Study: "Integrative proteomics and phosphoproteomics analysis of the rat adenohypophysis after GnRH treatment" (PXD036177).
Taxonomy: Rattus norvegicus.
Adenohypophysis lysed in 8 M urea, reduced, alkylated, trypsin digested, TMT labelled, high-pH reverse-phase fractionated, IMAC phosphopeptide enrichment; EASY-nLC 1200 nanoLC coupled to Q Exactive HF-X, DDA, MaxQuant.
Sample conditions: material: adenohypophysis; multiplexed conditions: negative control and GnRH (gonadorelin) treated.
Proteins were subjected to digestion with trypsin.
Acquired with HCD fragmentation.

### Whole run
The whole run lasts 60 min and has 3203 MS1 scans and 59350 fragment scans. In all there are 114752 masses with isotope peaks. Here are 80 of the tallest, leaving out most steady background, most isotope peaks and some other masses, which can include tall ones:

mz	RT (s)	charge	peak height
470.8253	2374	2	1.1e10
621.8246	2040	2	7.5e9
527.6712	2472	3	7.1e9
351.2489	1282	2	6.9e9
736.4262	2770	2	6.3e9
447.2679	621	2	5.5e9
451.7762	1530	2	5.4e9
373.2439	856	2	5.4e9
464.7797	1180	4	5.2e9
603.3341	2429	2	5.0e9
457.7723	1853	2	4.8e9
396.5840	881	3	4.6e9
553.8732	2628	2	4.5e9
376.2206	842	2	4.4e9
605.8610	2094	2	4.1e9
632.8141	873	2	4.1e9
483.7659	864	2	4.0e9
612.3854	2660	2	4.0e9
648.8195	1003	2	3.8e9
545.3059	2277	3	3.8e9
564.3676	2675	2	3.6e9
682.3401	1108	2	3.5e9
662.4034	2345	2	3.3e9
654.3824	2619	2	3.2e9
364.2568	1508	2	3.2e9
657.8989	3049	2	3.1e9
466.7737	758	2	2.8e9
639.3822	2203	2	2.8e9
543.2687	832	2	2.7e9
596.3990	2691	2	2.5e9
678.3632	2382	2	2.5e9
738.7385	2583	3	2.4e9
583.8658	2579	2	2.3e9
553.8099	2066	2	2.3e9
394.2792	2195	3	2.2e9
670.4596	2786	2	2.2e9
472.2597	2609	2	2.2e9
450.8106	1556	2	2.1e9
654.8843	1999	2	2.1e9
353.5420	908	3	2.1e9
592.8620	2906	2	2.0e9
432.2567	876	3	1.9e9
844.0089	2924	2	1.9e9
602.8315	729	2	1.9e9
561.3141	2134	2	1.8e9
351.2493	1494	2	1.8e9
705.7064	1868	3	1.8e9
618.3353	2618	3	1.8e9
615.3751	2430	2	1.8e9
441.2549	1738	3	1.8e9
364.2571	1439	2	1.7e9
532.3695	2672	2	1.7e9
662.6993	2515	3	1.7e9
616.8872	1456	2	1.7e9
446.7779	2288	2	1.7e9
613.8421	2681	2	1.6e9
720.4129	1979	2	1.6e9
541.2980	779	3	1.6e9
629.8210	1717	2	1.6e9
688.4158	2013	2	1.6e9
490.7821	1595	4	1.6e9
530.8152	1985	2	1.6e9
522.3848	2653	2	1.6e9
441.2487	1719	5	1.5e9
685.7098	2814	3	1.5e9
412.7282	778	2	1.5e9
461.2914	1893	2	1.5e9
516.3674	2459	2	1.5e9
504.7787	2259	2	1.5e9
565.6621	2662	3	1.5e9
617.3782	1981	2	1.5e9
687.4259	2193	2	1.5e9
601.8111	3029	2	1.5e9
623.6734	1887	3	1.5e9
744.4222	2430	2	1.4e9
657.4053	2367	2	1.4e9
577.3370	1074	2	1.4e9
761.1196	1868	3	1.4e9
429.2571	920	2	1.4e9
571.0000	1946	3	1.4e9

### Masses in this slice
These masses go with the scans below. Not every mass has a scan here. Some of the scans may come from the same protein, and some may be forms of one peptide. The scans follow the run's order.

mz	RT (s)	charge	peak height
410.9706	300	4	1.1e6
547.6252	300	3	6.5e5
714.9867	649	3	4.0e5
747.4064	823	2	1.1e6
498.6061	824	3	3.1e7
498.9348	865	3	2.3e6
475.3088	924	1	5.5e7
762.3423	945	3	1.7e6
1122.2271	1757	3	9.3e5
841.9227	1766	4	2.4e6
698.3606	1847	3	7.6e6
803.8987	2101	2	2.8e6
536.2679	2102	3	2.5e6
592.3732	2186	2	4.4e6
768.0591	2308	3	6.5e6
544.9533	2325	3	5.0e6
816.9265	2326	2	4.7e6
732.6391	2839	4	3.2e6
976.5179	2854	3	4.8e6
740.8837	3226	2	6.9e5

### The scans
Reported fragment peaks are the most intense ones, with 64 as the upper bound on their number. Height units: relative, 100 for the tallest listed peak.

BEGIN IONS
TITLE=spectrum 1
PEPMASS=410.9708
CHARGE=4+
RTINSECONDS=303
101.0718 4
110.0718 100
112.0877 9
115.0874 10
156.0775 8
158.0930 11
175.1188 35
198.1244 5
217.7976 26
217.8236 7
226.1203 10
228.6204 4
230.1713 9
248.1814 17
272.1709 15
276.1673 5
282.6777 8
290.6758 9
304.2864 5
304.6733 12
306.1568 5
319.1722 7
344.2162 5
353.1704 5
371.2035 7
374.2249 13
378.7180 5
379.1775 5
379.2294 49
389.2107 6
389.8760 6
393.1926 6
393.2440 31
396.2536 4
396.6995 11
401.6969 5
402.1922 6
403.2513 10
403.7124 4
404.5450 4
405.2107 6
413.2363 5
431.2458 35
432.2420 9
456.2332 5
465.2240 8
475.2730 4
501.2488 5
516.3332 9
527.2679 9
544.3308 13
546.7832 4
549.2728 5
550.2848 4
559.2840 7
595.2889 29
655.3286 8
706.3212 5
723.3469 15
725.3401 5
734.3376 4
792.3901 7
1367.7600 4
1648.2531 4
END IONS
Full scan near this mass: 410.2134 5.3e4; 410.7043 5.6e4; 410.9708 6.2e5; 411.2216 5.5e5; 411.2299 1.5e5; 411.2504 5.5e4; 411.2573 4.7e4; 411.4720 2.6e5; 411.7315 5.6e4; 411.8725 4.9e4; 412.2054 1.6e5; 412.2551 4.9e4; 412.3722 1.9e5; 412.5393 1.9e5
Best hit: [+229.1629]-GGSLPAHHQAHGSR (0.99)
Marked peaks: 110.0718 [H immonium], 431.2458 [b(3)], 175.1188 [y(1)], 544.3308 [b(4)], 158.0930 [y(1)-NH3], 396.6995 [y(7) 2+], 403.2513 [a(3)], 230.1713 [cleaved tag], 527.2679 [y(5)], 112.0877 [R-NH3 immonium], 516.3332 [a(4)], 655.3286 [y(6)], 465.2240 [y(8) 2+], 319.1722 [y(3)], 792.3901 [y(7)], 456.2332 [y(4)], 413.2363 [b(3)-H2O], 344.2162 [b(2)], 549.2728 [y(10) 2+], 306.1568 [internal PAH], 101.0718 [Q immonium], 228.6204 [y(4) 2+]

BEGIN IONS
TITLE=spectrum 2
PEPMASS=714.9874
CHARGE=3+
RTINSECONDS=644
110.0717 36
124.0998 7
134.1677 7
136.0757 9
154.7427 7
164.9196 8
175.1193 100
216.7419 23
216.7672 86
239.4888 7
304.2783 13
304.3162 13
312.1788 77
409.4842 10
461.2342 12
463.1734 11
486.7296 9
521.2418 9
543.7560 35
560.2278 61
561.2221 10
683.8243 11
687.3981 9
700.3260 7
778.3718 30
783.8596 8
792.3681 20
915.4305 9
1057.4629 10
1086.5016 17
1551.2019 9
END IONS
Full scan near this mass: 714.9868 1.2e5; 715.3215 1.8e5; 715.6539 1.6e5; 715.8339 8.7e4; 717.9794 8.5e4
Best hit: [+229.1629]-C[+57.0215]APGYHGNPSQGQPC[+47.9847]HR (0.90)
Marked peaks: 175.1193 [y(1)], 312.1788 [y(2)], 560.2278 [y(4)], 110.0717 [H immonium], 543.7560 [b(8) 2+], 778.3718 [b(5)], 792.3681 [b(13) 2+], 1086.5016 [b(8)], 461.2342 [b(2)], 463.1734 [y(3)], 1057.4629 [y(9)], 915.4305 [b(6)], 486.7296 [b(7) 2+], 136.0757 [Y immonium], 783.8596 [b(13)-NH3 2+]

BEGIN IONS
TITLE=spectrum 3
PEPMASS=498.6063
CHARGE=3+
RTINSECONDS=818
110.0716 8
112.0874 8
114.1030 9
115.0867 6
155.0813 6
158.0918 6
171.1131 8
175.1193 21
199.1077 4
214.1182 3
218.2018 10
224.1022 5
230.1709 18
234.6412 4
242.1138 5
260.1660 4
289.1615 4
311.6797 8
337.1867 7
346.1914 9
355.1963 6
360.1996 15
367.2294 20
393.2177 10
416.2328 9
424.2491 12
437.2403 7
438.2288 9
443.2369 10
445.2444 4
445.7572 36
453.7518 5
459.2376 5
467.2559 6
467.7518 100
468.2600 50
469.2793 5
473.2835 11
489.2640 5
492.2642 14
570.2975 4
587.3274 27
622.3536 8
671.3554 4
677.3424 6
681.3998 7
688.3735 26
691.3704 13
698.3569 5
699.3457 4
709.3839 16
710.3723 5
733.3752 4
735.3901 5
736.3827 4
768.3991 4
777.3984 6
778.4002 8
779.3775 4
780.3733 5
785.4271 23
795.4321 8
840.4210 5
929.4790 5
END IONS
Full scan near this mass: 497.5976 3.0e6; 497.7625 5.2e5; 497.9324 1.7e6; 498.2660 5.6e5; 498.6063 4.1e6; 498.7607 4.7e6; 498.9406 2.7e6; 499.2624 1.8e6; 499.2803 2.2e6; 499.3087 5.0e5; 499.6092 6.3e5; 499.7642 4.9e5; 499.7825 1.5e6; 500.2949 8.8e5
Best hit: [+229.1629]-HTPGSPTNLANR (0.99)
Marked peaks: 587.3274 [y(5)], 688.3735 [y(6)], 785.4271 [y(7)], 175.1193 [y(1)], 367.2294 [b(1)], 230.1709 [cleaved tag], 709.3839 [b(5)], 360.1996 [y(3)], 691.3704 [b(5)-H2O], 473.2835 [y(4)], 393.2177 [y(7) 2+], 346.1914 [b(5)-H2O 2+], 110.0716 [H immonium], 622.3536 [b(4)], 311.6797 [b(4) 2+], 112.0874 [R-NH3 immonium], 355.1963 [b(5) 2+], 158.0918 [y(1)-NH3], 242.1138 [internal PGS], 224.1022 [internal PGS-H2O], 929.4790 [y(9)], 289.1615 [y(2)], 768.3991 [y(7)-NH3], 445.2444 [b(7)-H2O 2+], 570.2975 [y(5)-NH3], 234.6412 [b(2) 2+]

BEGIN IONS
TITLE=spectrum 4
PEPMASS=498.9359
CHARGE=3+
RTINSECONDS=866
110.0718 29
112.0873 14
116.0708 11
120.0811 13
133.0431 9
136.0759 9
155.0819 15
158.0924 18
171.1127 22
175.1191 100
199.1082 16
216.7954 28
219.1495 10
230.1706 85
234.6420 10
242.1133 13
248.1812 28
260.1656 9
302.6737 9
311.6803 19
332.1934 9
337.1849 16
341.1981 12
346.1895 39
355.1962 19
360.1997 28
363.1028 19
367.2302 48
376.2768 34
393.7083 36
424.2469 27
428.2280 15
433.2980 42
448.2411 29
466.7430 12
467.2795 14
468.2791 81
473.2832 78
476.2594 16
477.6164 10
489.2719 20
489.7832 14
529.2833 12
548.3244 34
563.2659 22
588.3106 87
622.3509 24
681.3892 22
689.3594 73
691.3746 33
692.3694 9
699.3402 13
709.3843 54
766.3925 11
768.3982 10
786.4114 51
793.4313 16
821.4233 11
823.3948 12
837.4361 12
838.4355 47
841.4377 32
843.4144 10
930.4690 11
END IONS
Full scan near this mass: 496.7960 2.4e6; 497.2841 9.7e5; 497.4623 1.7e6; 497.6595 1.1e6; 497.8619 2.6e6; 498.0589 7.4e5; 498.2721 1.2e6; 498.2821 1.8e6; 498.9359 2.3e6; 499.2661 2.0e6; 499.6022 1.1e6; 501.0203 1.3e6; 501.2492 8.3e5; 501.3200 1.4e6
Relative to scan 3, this peptide measures about 0.99 Da heavier. Recurring here: scan 3's b(2) 2+, b(4), b(4) 2+, b(5), b(5) 2+, y(1), y(3) and y(4). Shifted by that mass, divided by the ion's charge: scan 3's y(5) to 588.3106, y(6) to 689.3594, y(7) to 786.4114, y(7) 2+ to 393.7083, y(9) to 930.4690.
Best hit: [+229.1629]-HTPGSPTN[+0.9840]LANR (0.98)
Marked peaks: 175.1191 [y(1)], 588.3106 [y(5)], 230.1706 [cleaved tag], 468.2791 [b(2)], 473.2832 [y(4)], 689.3594 [y(6)], 709.3843 [b(5)], 786.4114 [y(7)], 367.2302 [b(1)], 346.1895 [b(5)-H2O 2+], 393.7083 [y(7) 2+], 691.3746 [b(5)-H2O], 110.0718 [H immonium], 360.1997 [y(3)], 622.3509 [b(4)], 171.1127 [internal TP-CO], 681.3892 [a(5)], 311.6803 [b(4) 2+], 355.1962 [b(5) 2+], 158.0924 [y(1)-NH3], 199.1082 [internal TP], 155.0819 [internal PG], 112.0873 [R-NH3 immonium], 242.1133 [internal PGS], 930.4690 [y(9)], 234.6420 [b(2) 2+], 768.3982 [y(7)-H2O], 302.6737 [b(4)-H2O 2+]

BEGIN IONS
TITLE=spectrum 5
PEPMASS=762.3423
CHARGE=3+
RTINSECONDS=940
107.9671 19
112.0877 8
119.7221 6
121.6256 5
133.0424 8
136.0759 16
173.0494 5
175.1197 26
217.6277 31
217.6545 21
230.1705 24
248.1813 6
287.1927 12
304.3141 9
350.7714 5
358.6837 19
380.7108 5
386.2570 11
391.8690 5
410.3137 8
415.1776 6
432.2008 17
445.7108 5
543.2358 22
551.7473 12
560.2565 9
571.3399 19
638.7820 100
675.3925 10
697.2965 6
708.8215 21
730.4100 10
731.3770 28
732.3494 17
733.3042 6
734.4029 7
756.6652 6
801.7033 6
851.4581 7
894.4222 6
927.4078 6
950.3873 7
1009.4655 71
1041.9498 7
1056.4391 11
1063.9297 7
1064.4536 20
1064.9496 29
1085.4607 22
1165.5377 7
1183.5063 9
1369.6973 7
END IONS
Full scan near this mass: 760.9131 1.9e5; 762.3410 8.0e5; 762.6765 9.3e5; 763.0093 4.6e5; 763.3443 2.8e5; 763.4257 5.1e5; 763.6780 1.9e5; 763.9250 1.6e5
Best hit: [+229.1629]-GVGQC[+57.0215]YDSSPC[+57.0215]ERQPC[+57.0215]R (0.99)
Marked peaks: 638.7820 [y(10) 2+], 1009.4655 [b(7)], 731.3770 [b(5)], 175.1197 [y(1)], 230.1705 [cleaved tag], 543.2358 [y(4)-NH3], 1085.4607 [y(8)-NH3], 571.3399 [b(4)], 358.6837 [y(5) 2+], 432.2008 [y(3)], 136.0759 [Y immonium], 287.1927 [b(1)], 551.7473 [y(8) 2+], 386.2570 [b(2)], 560.2565 [y(4)], 1183.5063 [b(9)], 133.0424 [C(cam) immonium], 112.0877 [R-NH3 immonium], 950.3873 [y(15) 2+], 1165.5377 [b(9)-H2O], 415.1776 [y(3)-NH3], 756.6652 [prec-NH3 3+], 927.4078 [b(14) 2+], 894.4222 [b(6)]

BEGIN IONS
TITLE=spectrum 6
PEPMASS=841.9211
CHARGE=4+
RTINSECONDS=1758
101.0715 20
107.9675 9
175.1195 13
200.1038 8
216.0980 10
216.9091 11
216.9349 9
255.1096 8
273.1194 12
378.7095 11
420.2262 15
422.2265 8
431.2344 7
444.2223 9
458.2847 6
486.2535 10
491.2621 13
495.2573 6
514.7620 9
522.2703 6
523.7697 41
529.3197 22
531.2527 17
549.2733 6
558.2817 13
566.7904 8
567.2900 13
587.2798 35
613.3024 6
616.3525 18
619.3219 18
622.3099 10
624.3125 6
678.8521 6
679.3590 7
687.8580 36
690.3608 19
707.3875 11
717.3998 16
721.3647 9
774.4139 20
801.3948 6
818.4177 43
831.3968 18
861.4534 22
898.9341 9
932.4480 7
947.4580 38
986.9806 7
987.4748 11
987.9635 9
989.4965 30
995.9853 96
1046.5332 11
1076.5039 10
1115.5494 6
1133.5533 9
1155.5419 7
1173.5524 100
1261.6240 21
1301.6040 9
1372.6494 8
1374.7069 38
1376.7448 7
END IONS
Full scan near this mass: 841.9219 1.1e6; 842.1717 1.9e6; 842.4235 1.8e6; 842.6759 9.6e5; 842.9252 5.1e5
Best hit: [+229.1629]-DLASTGSQGSQLPPPQAQAQPSGTGGSVSGPDR (0.99)
Marked peaks: 1173.5524 [y(13)], 995.9853 [y(21) 2+], 947.4580 [y(20) 2+], 1374.7069 [b(12)], 587.2798 [y(13) 2+], 529.3197 [b(3)], 861.4534 [b(7)], 1261.6240 [b(11)], 101.0715 [Q immonium], 774.4139 [b(6)], 619.3219 [internal PPPQAQ], 831.3968 [y(9)], 616.3525 [b(4)], 531.2527 [y(5)], 717.3998 [b(5)], 420.2262 [internal PPPQ], 175.1195 [y(1)], 491.2621 [internal PPPQA], 273.1194 [y(2)-NH3], 987.4748 [y(21)-NH3 2+], 1046.5332 [b(9)], 1076.5039 [y(12)], 216.0980 [internal SQ], 1301.6040 [y(14)], 444.2223 [y(4)], 898.9341 [y(19) 2+], 200.1038 [internal QA], 1372.6494 [y(15)], 986.9806 [y(21)-H2O 2+], 932.4480 [y(10)], 1155.5419 [y(13)-H2O], 522.2703 [internal PPQAQ], 458.2847 [b(2)], 1115.5494 [b(10)-H2O], 624.3125 [internal PQAQAQ]

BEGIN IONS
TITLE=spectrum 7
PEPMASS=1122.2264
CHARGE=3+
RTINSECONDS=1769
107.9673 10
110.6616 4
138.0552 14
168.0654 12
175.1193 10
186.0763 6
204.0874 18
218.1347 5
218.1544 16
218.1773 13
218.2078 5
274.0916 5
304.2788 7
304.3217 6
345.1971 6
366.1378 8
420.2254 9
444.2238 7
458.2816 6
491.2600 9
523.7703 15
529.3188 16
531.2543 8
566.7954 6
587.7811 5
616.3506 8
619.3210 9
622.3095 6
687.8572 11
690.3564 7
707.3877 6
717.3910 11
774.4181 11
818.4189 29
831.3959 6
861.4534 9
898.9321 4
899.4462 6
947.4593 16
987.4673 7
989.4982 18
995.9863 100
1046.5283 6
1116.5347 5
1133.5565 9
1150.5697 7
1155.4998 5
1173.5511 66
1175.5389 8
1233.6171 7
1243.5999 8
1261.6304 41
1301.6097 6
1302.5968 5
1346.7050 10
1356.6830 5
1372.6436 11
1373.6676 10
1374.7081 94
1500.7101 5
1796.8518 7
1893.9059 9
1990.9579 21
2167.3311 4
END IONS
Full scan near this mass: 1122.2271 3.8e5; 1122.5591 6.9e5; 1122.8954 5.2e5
Same neutral mass as scan 6, at another charge and at about the same time. The peaks in common include scan 6's y(5), y(9), y(13), y(14), y(15), y(19) 2+, y(20) 2+ and y(21) 2+.
Best hit: [+229.1629]-DLASTGSQGSQLPPPQAQAQPSGTGGSVSGPDR (0.99)
Marked peaks: 995.9863 [y(21) 2+], 1374.7081 [b(12)], 1173.5511 [y(13)], 1261.6304 [b(11)], 1990.9579 [y(21)], 529.3188 [b(3)], 947.4593 [y(20) 2+], 774.4181 [b(6)], 717.3910 [b(5)], 1372.6436 [y(15)], 1346.7050 [a(12)], 175.1193 [y(1)], 619.3210 [internal PPPQAQ], 1893.9059 [y(20)], 491.2600 [internal PPPQA], 1133.5565 [b(10)], 420.2254 [internal PPPQ], 861.4534 [b(7)], 616.3506 [b(4)], 531.2543 [y(5)], 1243.5999 [b(11)-H2O], 987.4673 [y(21)-NH3 2+], 1796.8518 [y(19)], 444.2238 [y(4)], 831.3959 [y(9)], 458.2816 [b(2)], 1301.6097 [y(14)], 1046.5283 [b(9)], 345.1971 [b(1)], 1500.7101 [y(16)], 1356.6830 [b(12)-H2O], 898.9321 [y(19) 2+]

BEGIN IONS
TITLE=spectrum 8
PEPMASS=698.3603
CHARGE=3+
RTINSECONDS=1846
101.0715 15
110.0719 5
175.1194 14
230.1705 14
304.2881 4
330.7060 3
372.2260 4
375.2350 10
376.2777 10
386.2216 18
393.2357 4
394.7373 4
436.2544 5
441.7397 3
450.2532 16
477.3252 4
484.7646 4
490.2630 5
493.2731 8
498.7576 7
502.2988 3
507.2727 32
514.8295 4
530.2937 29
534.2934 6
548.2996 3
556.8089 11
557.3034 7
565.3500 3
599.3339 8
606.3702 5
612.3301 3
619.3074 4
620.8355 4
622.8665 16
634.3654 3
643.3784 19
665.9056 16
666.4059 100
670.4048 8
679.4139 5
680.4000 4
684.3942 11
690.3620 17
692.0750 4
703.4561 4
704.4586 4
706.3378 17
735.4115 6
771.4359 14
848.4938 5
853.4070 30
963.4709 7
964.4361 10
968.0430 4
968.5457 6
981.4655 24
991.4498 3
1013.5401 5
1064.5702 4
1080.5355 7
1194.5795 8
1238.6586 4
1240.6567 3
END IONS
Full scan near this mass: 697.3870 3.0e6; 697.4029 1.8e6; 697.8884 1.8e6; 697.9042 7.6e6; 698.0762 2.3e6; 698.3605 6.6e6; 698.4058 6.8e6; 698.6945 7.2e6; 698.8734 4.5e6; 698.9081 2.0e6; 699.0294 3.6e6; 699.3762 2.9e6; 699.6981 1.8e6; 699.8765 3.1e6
Best hit: [+229.1629]-YHLQQNVQFSEDTVR (0.99)
Marked peaks: 507.2727 [b(6) 2+], 853.4070 [y(7)], 530.2937 [b(2)], 981.4655 [y(8)], 643.3784 [b(3)], 386.2216 [b(4) 2+], 706.3378 [y(6)], 450.2532 [b(5) 2+], 101.0715 [Q immonium], 230.1705 [cleaved tag], 771.4359 [b(4)], 175.1194 [y(1)], 556.8089 [b(7) 2+], 964.4361 [y(8)-NH3], 375.2350 [y(3)], 1194.5795 [y(10)], 1080.5355 [y(9)], 498.7576 [b(6)-NH3 2+], 1013.5401 [b(6)], 490.2630 [y(4)], 110.0719 [H immonium], 393.2357 [b(1)], 620.8355 [b(8) 2+], 619.3074 [y(5)], 1240.6567 [b(8)], 502.2988 [a(2)], 441.7397 [b(5)-NH3 2+], 548.2996 [b(7)-NH3 2+]

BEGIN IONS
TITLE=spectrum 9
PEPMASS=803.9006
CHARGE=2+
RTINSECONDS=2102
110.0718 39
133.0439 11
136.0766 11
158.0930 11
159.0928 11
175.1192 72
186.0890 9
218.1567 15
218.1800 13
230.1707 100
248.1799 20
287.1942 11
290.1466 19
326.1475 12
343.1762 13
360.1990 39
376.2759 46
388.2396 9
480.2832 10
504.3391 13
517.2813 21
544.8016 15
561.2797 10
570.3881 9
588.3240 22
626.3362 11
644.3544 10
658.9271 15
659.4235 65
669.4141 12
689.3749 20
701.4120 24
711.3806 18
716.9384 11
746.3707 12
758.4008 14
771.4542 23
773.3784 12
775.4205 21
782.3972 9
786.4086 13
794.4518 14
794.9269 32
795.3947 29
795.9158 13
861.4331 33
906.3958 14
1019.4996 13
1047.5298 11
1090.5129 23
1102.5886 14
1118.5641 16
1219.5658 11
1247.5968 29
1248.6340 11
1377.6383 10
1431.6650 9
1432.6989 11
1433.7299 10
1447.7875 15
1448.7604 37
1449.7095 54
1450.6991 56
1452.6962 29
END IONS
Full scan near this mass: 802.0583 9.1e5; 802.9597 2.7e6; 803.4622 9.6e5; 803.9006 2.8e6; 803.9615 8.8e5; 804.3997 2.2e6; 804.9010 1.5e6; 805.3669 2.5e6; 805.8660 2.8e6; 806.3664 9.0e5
Best hit: [+229.1629]-GTEALC[+57.0215]WAEGQR (0.99)
Marked peaks: 230.1707 [cleaved tag], 175.1192 [y(1)], 360.1990 [y(3)], 861.4331 [b(6)], 1247.5968 [b(9)], 795.3947 [prec-NH3 2+], 701.4120 [b(5)], 1090.5129 [y(9)], 588.3240 [b(4)], 517.2813 [b(3)], 1118.5641 [b(8)], 906.3958 [y(7)], 1019.4996 [y(8)], 343.1762 [y(3)-NH3], 746.3707 [y(6)], 159.0928 [W immonium], 158.0930 [y(1)-NH3], 287.1942 [b(1)], 1047.5298 [b(7)], 1219.5658 [y(10)], 1432.6989 [b(11)], 133.0439 [C(cam) immonium], 388.2396 [b(2)]

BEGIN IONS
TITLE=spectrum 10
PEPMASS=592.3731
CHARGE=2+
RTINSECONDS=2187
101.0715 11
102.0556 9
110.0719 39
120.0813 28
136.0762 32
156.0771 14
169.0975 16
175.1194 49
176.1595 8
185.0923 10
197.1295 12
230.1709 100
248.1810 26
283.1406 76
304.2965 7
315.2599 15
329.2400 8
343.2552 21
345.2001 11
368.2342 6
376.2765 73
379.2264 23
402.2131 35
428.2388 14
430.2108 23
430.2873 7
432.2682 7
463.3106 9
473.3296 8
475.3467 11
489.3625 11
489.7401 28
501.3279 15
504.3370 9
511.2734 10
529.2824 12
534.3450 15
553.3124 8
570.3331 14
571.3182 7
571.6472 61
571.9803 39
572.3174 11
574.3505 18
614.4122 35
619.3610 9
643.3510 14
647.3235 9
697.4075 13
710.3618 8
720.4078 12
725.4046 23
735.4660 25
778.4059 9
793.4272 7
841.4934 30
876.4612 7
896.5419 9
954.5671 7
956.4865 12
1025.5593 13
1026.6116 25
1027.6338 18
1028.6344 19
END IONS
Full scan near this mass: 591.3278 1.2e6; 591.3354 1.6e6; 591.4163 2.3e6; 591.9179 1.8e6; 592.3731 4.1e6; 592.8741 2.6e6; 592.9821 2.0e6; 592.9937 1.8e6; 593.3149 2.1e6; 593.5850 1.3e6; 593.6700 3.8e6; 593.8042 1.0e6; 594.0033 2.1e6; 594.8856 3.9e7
Best hit: [+229.1629]-ISAIPANIR (0.99)
Marked peaks: 230.1709 [cleaved tag], 175.1194 [y(1)], 614.4122 [b(4)], 841.4934 [y(8)], 343.2552 [b(1)], 501.3279 [b(3)], 315.2599 [a(1)], 570.3331 [y(5)], 896.5419 [b(7)], 553.3124 [y(5)-NH3], 473.3296 [a(3)], 430.2873 [b(2)]

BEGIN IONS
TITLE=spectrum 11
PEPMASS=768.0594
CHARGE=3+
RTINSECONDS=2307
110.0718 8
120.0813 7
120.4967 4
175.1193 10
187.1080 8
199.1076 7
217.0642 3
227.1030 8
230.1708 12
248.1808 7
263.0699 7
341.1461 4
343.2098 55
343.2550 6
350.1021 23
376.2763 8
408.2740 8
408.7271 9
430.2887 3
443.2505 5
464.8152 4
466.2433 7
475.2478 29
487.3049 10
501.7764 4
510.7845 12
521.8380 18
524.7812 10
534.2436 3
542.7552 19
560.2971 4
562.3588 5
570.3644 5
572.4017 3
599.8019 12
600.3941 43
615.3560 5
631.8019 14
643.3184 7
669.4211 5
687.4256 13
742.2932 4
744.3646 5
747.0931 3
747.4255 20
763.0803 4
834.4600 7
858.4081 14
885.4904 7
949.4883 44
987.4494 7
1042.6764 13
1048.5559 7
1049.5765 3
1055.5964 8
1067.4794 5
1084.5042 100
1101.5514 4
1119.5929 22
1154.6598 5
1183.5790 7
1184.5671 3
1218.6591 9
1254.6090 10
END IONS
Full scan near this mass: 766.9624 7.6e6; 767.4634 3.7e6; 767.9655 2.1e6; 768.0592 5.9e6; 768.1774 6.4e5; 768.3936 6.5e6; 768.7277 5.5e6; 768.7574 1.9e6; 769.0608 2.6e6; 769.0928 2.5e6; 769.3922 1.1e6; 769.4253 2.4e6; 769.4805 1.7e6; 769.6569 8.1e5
Best hit: [+229.1629]-LSGISM[+15.9949]DVAVPENTGQDPAR (0.99)
Marked peaks: 1084.5042 [y(10)], 343.2098 [y(3)], 949.4883 [b(7)], 600.3941 [b(4)], 350.1021 [internal SM[+15.9949]D], 1119.5929 [b(9)], 542.7552 [y(10) 2+], 858.4081 [y(8)], 687.4256 [b(5)], 230.1708 [cleaved tag], 487.3049 [b(3)], 175.1193 [y(1)], 1254.6090 [y(12)], 1218.6591 [b(10)], 227.1030 [internal PE], 1055.5964 [b(9)-CH4SO], 885.4904 [b(7)-CH4SO], 643.3184 [y(6)], 263.0699 [internal M[+15.9949]D], 1048.5559 [b(8)], 987.4494 [y(9)], 834.4600 [b(6)], 199.1076 [internal PE-CO], 1183.5790 [y(11)], 343.2550 [b(1)], 1154.6598 [b(10)-CH4SO], 744.3646 [y(7)], 1067.4794 [y(10)-NH3], 669.4211 [b(5)-H2O], 341.1461 [internal PEN], 534.2436 [y(10)-NH3 2+], 430.2887 [b(2)], 572.4017 [a(4)]

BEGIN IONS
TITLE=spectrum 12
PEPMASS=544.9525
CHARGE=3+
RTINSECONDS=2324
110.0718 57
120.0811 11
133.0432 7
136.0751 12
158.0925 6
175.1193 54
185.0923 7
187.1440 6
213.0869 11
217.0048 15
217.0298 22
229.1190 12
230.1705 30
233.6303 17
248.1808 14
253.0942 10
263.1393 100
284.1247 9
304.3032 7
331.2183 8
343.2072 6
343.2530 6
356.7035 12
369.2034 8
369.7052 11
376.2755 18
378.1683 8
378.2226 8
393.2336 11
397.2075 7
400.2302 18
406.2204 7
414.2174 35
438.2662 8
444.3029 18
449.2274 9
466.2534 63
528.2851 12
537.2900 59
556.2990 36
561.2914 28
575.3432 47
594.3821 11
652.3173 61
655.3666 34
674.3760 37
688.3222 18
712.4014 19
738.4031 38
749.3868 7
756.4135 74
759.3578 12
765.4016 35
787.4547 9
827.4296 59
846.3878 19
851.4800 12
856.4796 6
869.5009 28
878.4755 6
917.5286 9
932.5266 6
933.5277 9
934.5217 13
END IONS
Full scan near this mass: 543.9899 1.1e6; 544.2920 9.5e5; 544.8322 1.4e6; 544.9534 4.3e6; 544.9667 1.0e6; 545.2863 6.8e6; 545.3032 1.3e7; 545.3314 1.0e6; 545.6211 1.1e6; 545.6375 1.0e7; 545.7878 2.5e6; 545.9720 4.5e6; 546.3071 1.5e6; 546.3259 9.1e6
Best hit: [+229.1629]-AMELLSAC[+57.0215]QGPAR (0.99)
Marked peaks: 175.1193 [y(1)], 674.3760 [b(4)], 230.1705 [cleaved tag], 561.2914 [b(3)], 846.3878 [y(8)], 400.2302 [y(4)], 688.3222 [y(6)], 759.3578 [y(7)], 528.2851 [y(5)], 787.4547 [b(5)], 133.0432 [C(cam) immonium], 343.2072 [y(3)], 158.0925 [y(1)-NH3], 856.4796 [b(6)-H2O]
Apparently also in the isolation window: [+229.1629]-YYVTIIDAPGHR [z=3] - 466.2534 [y(4)], 537.2900 [y(5)], 556.2990 [b(2)], 652.3173 [y(6)], 655.3666 [b(3)], 756.4135 [b(4)], 765.4016 [y(7)], 869.5009 [b(5)]

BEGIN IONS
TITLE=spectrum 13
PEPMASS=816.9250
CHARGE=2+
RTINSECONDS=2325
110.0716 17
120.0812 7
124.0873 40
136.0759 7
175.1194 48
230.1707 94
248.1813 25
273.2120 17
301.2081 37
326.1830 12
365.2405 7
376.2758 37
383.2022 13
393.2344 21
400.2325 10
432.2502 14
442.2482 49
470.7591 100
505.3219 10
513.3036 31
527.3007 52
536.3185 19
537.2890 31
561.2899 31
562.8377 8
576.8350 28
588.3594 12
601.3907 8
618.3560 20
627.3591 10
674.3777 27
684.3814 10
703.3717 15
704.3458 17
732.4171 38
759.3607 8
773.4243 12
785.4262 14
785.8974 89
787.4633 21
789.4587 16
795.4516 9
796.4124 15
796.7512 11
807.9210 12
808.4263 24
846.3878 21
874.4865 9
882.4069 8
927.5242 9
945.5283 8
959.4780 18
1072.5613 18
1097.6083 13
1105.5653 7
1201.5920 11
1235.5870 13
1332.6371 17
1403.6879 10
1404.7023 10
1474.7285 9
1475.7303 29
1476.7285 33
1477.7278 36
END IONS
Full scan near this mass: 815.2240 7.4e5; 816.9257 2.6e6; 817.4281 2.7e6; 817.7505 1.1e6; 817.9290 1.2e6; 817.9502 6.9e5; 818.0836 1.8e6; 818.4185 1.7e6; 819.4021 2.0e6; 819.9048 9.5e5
Same neutral mass as scan 12, in a different charge state and at about the same time. The peaks in common include that scan's b(3), b(4), b(5), y(1), y(4), y(7) and y(8).
Best hit: [+229.1629]-AMELLSAC[+57.0215]QGPAR (0.99)
Marked peaks: 230.1707 [cleaved tag], 175.1194 [y(1)], 301.2081 [b(1)], 561.2899 [b(3)], 674.3777 [b(4)], 846.3878 [y(8)], 787.4633 [b(5)], 1072.5613 [y(10)], 959.4780 [y(9)], 1332.6371 [y(12)], 273.2120 [a(1)], 432.2502 [b(2)], 383.2022 [y(4)-NH3], 326.1830 [y(3)-NH3], 807.9210 [prec-H2O 2+], 1201.5920 [y(11)], 400.2325 [y(4)], 874.4865 [b(6)], 927.5242 [b(7)-H2O], 945.5283 [b(7)], 759.3607 [y(7)], 1105.5653 [b(8)]

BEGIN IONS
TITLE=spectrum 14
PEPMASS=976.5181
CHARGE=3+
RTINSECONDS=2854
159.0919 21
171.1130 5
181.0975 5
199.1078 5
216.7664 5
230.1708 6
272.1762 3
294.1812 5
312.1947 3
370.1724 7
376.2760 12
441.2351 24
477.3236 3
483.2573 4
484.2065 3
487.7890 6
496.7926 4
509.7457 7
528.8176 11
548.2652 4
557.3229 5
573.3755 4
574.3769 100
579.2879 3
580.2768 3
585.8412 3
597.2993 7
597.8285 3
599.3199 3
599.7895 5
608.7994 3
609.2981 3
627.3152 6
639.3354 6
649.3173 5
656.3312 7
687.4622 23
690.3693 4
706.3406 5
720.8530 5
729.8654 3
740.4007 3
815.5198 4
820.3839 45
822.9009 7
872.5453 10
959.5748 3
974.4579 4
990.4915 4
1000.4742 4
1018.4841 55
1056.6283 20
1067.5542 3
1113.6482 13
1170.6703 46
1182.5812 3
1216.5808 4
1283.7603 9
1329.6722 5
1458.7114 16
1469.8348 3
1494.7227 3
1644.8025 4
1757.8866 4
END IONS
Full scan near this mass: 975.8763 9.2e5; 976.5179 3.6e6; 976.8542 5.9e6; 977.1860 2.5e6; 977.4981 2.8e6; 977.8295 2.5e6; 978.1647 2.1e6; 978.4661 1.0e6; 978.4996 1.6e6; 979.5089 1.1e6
Best hit: [+229.1629]-C[+57.0215]SATGNPTPTLEWIGGPSGQLPTK[+229.1629] (0.99)
Marked peaks: 574.3769 [y(3)], 1018.4841 [b(8)], 1170.6703 [y(10)], 820.3839 [b(6)], 441.2351 [internal PTLE], 687.4622 [y(4)], 159.0919 [W immonium], 1056.6283 [y(8)], 1458.7114 [b(12)], 1113.6482 [y(9)], 376.2760 [y(1)], 528.8176 [y(8) 2+], 872.5453 [y(6)], 1283.7603 [y(11)], 370.1724 [internal TGNP], 230.1708 [cleaved tag], 639.3354 [internal PTPTLE], 627.3152 [internal PTLEW], 649.3173 [b(4)], 199.1078 [internal PT], 181.0975 [internal PT-H2O], 294.1812 [internal PTL-H2O], 557.3229 [y(9) 2+], 706.3406 [b(5)], 1329.6722 [b(11)], 171.1130 [internal IG], 1216.5808 [b(10)], 815.5198 [y(5)], 483.2573 [internal PSGQL], 1644.8025 [b(13)], 1757.8866 [b(14)], 1000.4742 [b(8)-H2O], 990.4915 [a(8)], 585.8412 [y(10) 2+], 1469.8348 [y(12)], 477.3236 [y(2)], 740.4007 [internal PTLEWI], 312.1947 [internal PTL], 959.5748 [y(7)]

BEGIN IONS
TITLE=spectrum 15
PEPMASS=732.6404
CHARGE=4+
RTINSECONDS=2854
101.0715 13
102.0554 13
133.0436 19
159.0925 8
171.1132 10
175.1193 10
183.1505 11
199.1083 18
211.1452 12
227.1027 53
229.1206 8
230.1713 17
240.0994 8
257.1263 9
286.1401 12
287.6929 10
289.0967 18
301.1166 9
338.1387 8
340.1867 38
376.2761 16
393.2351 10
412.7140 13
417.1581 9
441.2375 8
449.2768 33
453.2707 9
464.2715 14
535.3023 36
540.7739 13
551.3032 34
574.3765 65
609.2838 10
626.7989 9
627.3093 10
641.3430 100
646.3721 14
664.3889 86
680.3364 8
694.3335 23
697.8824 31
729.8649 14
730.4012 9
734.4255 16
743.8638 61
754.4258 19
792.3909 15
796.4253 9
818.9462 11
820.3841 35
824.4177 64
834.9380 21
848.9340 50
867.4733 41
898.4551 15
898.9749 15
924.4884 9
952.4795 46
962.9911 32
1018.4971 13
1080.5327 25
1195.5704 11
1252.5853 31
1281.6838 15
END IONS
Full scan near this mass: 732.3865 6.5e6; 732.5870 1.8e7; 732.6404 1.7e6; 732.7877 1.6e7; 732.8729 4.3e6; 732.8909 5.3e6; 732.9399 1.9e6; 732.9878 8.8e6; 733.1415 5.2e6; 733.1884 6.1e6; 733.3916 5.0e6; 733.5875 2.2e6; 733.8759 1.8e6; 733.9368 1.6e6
The same neutral mass as scan 14, in a different charge state and at about the same time. Shared peaks include that scan's b(6), y(1) and y(3).
Best hit: [+229.1629]-C[+57.0215]SATGNPTPTLEWIGGPSGQLPTK[+229.1629] (0.60)
Marked peaks: 574.3765 [y(3)], 820.3841 [b(6)], 133.0436 [C(cam) immonium], 230.1713 [cleaved tag], 376.2761 [y(1)], 792.3909 [a(6)], 102.0554 [E immonium], 101.0715 [Q immonium], 287.6929 [y(3) 2+], 159.0925 [W immonium]

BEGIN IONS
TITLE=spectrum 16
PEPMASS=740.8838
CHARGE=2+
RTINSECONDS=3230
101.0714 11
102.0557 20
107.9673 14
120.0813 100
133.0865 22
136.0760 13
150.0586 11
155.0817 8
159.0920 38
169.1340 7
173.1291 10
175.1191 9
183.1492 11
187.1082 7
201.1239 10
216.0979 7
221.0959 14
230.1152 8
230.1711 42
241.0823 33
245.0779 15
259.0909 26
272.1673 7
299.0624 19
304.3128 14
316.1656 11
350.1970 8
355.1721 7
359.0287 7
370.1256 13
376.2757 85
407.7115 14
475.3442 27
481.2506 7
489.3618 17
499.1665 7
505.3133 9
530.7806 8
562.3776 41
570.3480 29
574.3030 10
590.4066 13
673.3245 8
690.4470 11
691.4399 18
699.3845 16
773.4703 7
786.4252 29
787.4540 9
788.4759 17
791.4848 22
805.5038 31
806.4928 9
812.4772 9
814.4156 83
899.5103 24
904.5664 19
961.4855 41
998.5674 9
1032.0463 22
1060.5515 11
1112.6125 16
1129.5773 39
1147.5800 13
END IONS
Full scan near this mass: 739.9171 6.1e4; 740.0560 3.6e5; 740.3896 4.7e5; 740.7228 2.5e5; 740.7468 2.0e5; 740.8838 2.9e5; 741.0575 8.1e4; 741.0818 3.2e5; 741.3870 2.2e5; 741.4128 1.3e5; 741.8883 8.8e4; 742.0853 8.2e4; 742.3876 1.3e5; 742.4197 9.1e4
Best hit: [+229.1629]-SGPVEDFVSLAM (0.99)
Marked peaks: 120.0813 [F immonium], 814.4156 [b(6)], 230.1711 [cleaved tag], 961.4855 [b(7)], 1129.5773 [b(9)-H2O], 786.4252 [a(6)], 570.3480 [b(4)], 102.0557 [E immonium], 699.3845 [b(5)], 221.0959 [y(2)], 1147.5800 [b(9)], 150.0586 [y(1)], 1060.5515 [b(8)]

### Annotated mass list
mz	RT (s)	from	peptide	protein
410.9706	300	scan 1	[+229.1629]-GGSLPAHHQAHGSR	Hspg2
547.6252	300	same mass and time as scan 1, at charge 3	[+229.1629]-GGSLPAHHQAHGSR	Hspg2
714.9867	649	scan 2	[+229.1629]-C[+57.0215]APGYHGNPSQGQPC[+47.9847]HR	Hspg2
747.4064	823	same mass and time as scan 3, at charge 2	[+229.1629]-HTPGSPTNLANR	Hspg2
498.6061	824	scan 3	[+229.1629]-HTPGSPTNLANR	Hspg2
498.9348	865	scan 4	[+229.1629]-HTPGSPTN[+0.9840]LANR	Hspg2
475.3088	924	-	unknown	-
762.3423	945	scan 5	[+229.1629]-GVGQC[+57.0215]YDSSPC[+57.0215]ERQPC[+57.0215]R	Hspg2
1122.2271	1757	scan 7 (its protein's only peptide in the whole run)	[+229.1629]-DLASTGSQGSQLPPPQAQAQPSGTGGSVSGPDR	Irf2bp1 (rests on one peptide)
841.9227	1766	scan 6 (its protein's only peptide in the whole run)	[+229.1629]-DLASTGSQGSQLPPPQAQAQPSGTGGSVSGPDR	Irf2bp1 (rests on one peptide)
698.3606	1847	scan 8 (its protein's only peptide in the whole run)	[+229.1629]-YHLQQNVQFSEDTVR	Stk32c (rests on one peptide)
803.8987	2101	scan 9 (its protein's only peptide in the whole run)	[+229.1629]-GTEALC[+57.0215]WAEGQR	Utp4 (rests on one peptide)
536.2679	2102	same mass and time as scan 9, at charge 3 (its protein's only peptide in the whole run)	[+229.1629]-GTEALC[+57.0215]WAEGQR	Utp4 (rests on one peptide)
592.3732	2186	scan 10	[+229.1629]-ISAIPANIR	Nmt2
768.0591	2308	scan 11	[+229.1629]-LSGISM[+15.9949]DVAVPENTGQDPAR	Hspg2
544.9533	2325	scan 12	[+229.1629]-AMELLSAC[+57.0215]QGPAR	Nmt2
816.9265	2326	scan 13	[+229.1629]-AMELLSAC[+57.0215]QGPAR	Nmt2
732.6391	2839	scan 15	[+229.1629]-C[+57.0215]SATGNPTPTLEWIGGPSGQLPTK[+229.1629] (uncertain)	Hspg2, if the peptide is right
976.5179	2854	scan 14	[+229.1629]-C[+57.0215]SATGNPTPTLEWIGGPSGQLPTK[+229.1629]	Hspg2
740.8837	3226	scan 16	[+229.1629]-SGPVEDFVSLAM	Hspg2

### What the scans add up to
- Scans 1, 2, 3, 4, 5, 11, 14 and 16: 7 peptides of Heparan sulfate proteoglycan 2 (Hspg2, F1LTJ5). These scans cover residues 1118-1137, 1265-1281, 1902-1925, 2780-2793, 3726-3737, 3991-4002 and 4116-4132 of its 4408 residues. Scan 15 may belong here too.
- Scans 10, 12 and 13: 2 peptides of Glycylpeptide N-tetradecanoyltransferase (Nmt2, A0A8I5ZLL5). These scans cover residues 128-140 and 259-267 of its 529 residues.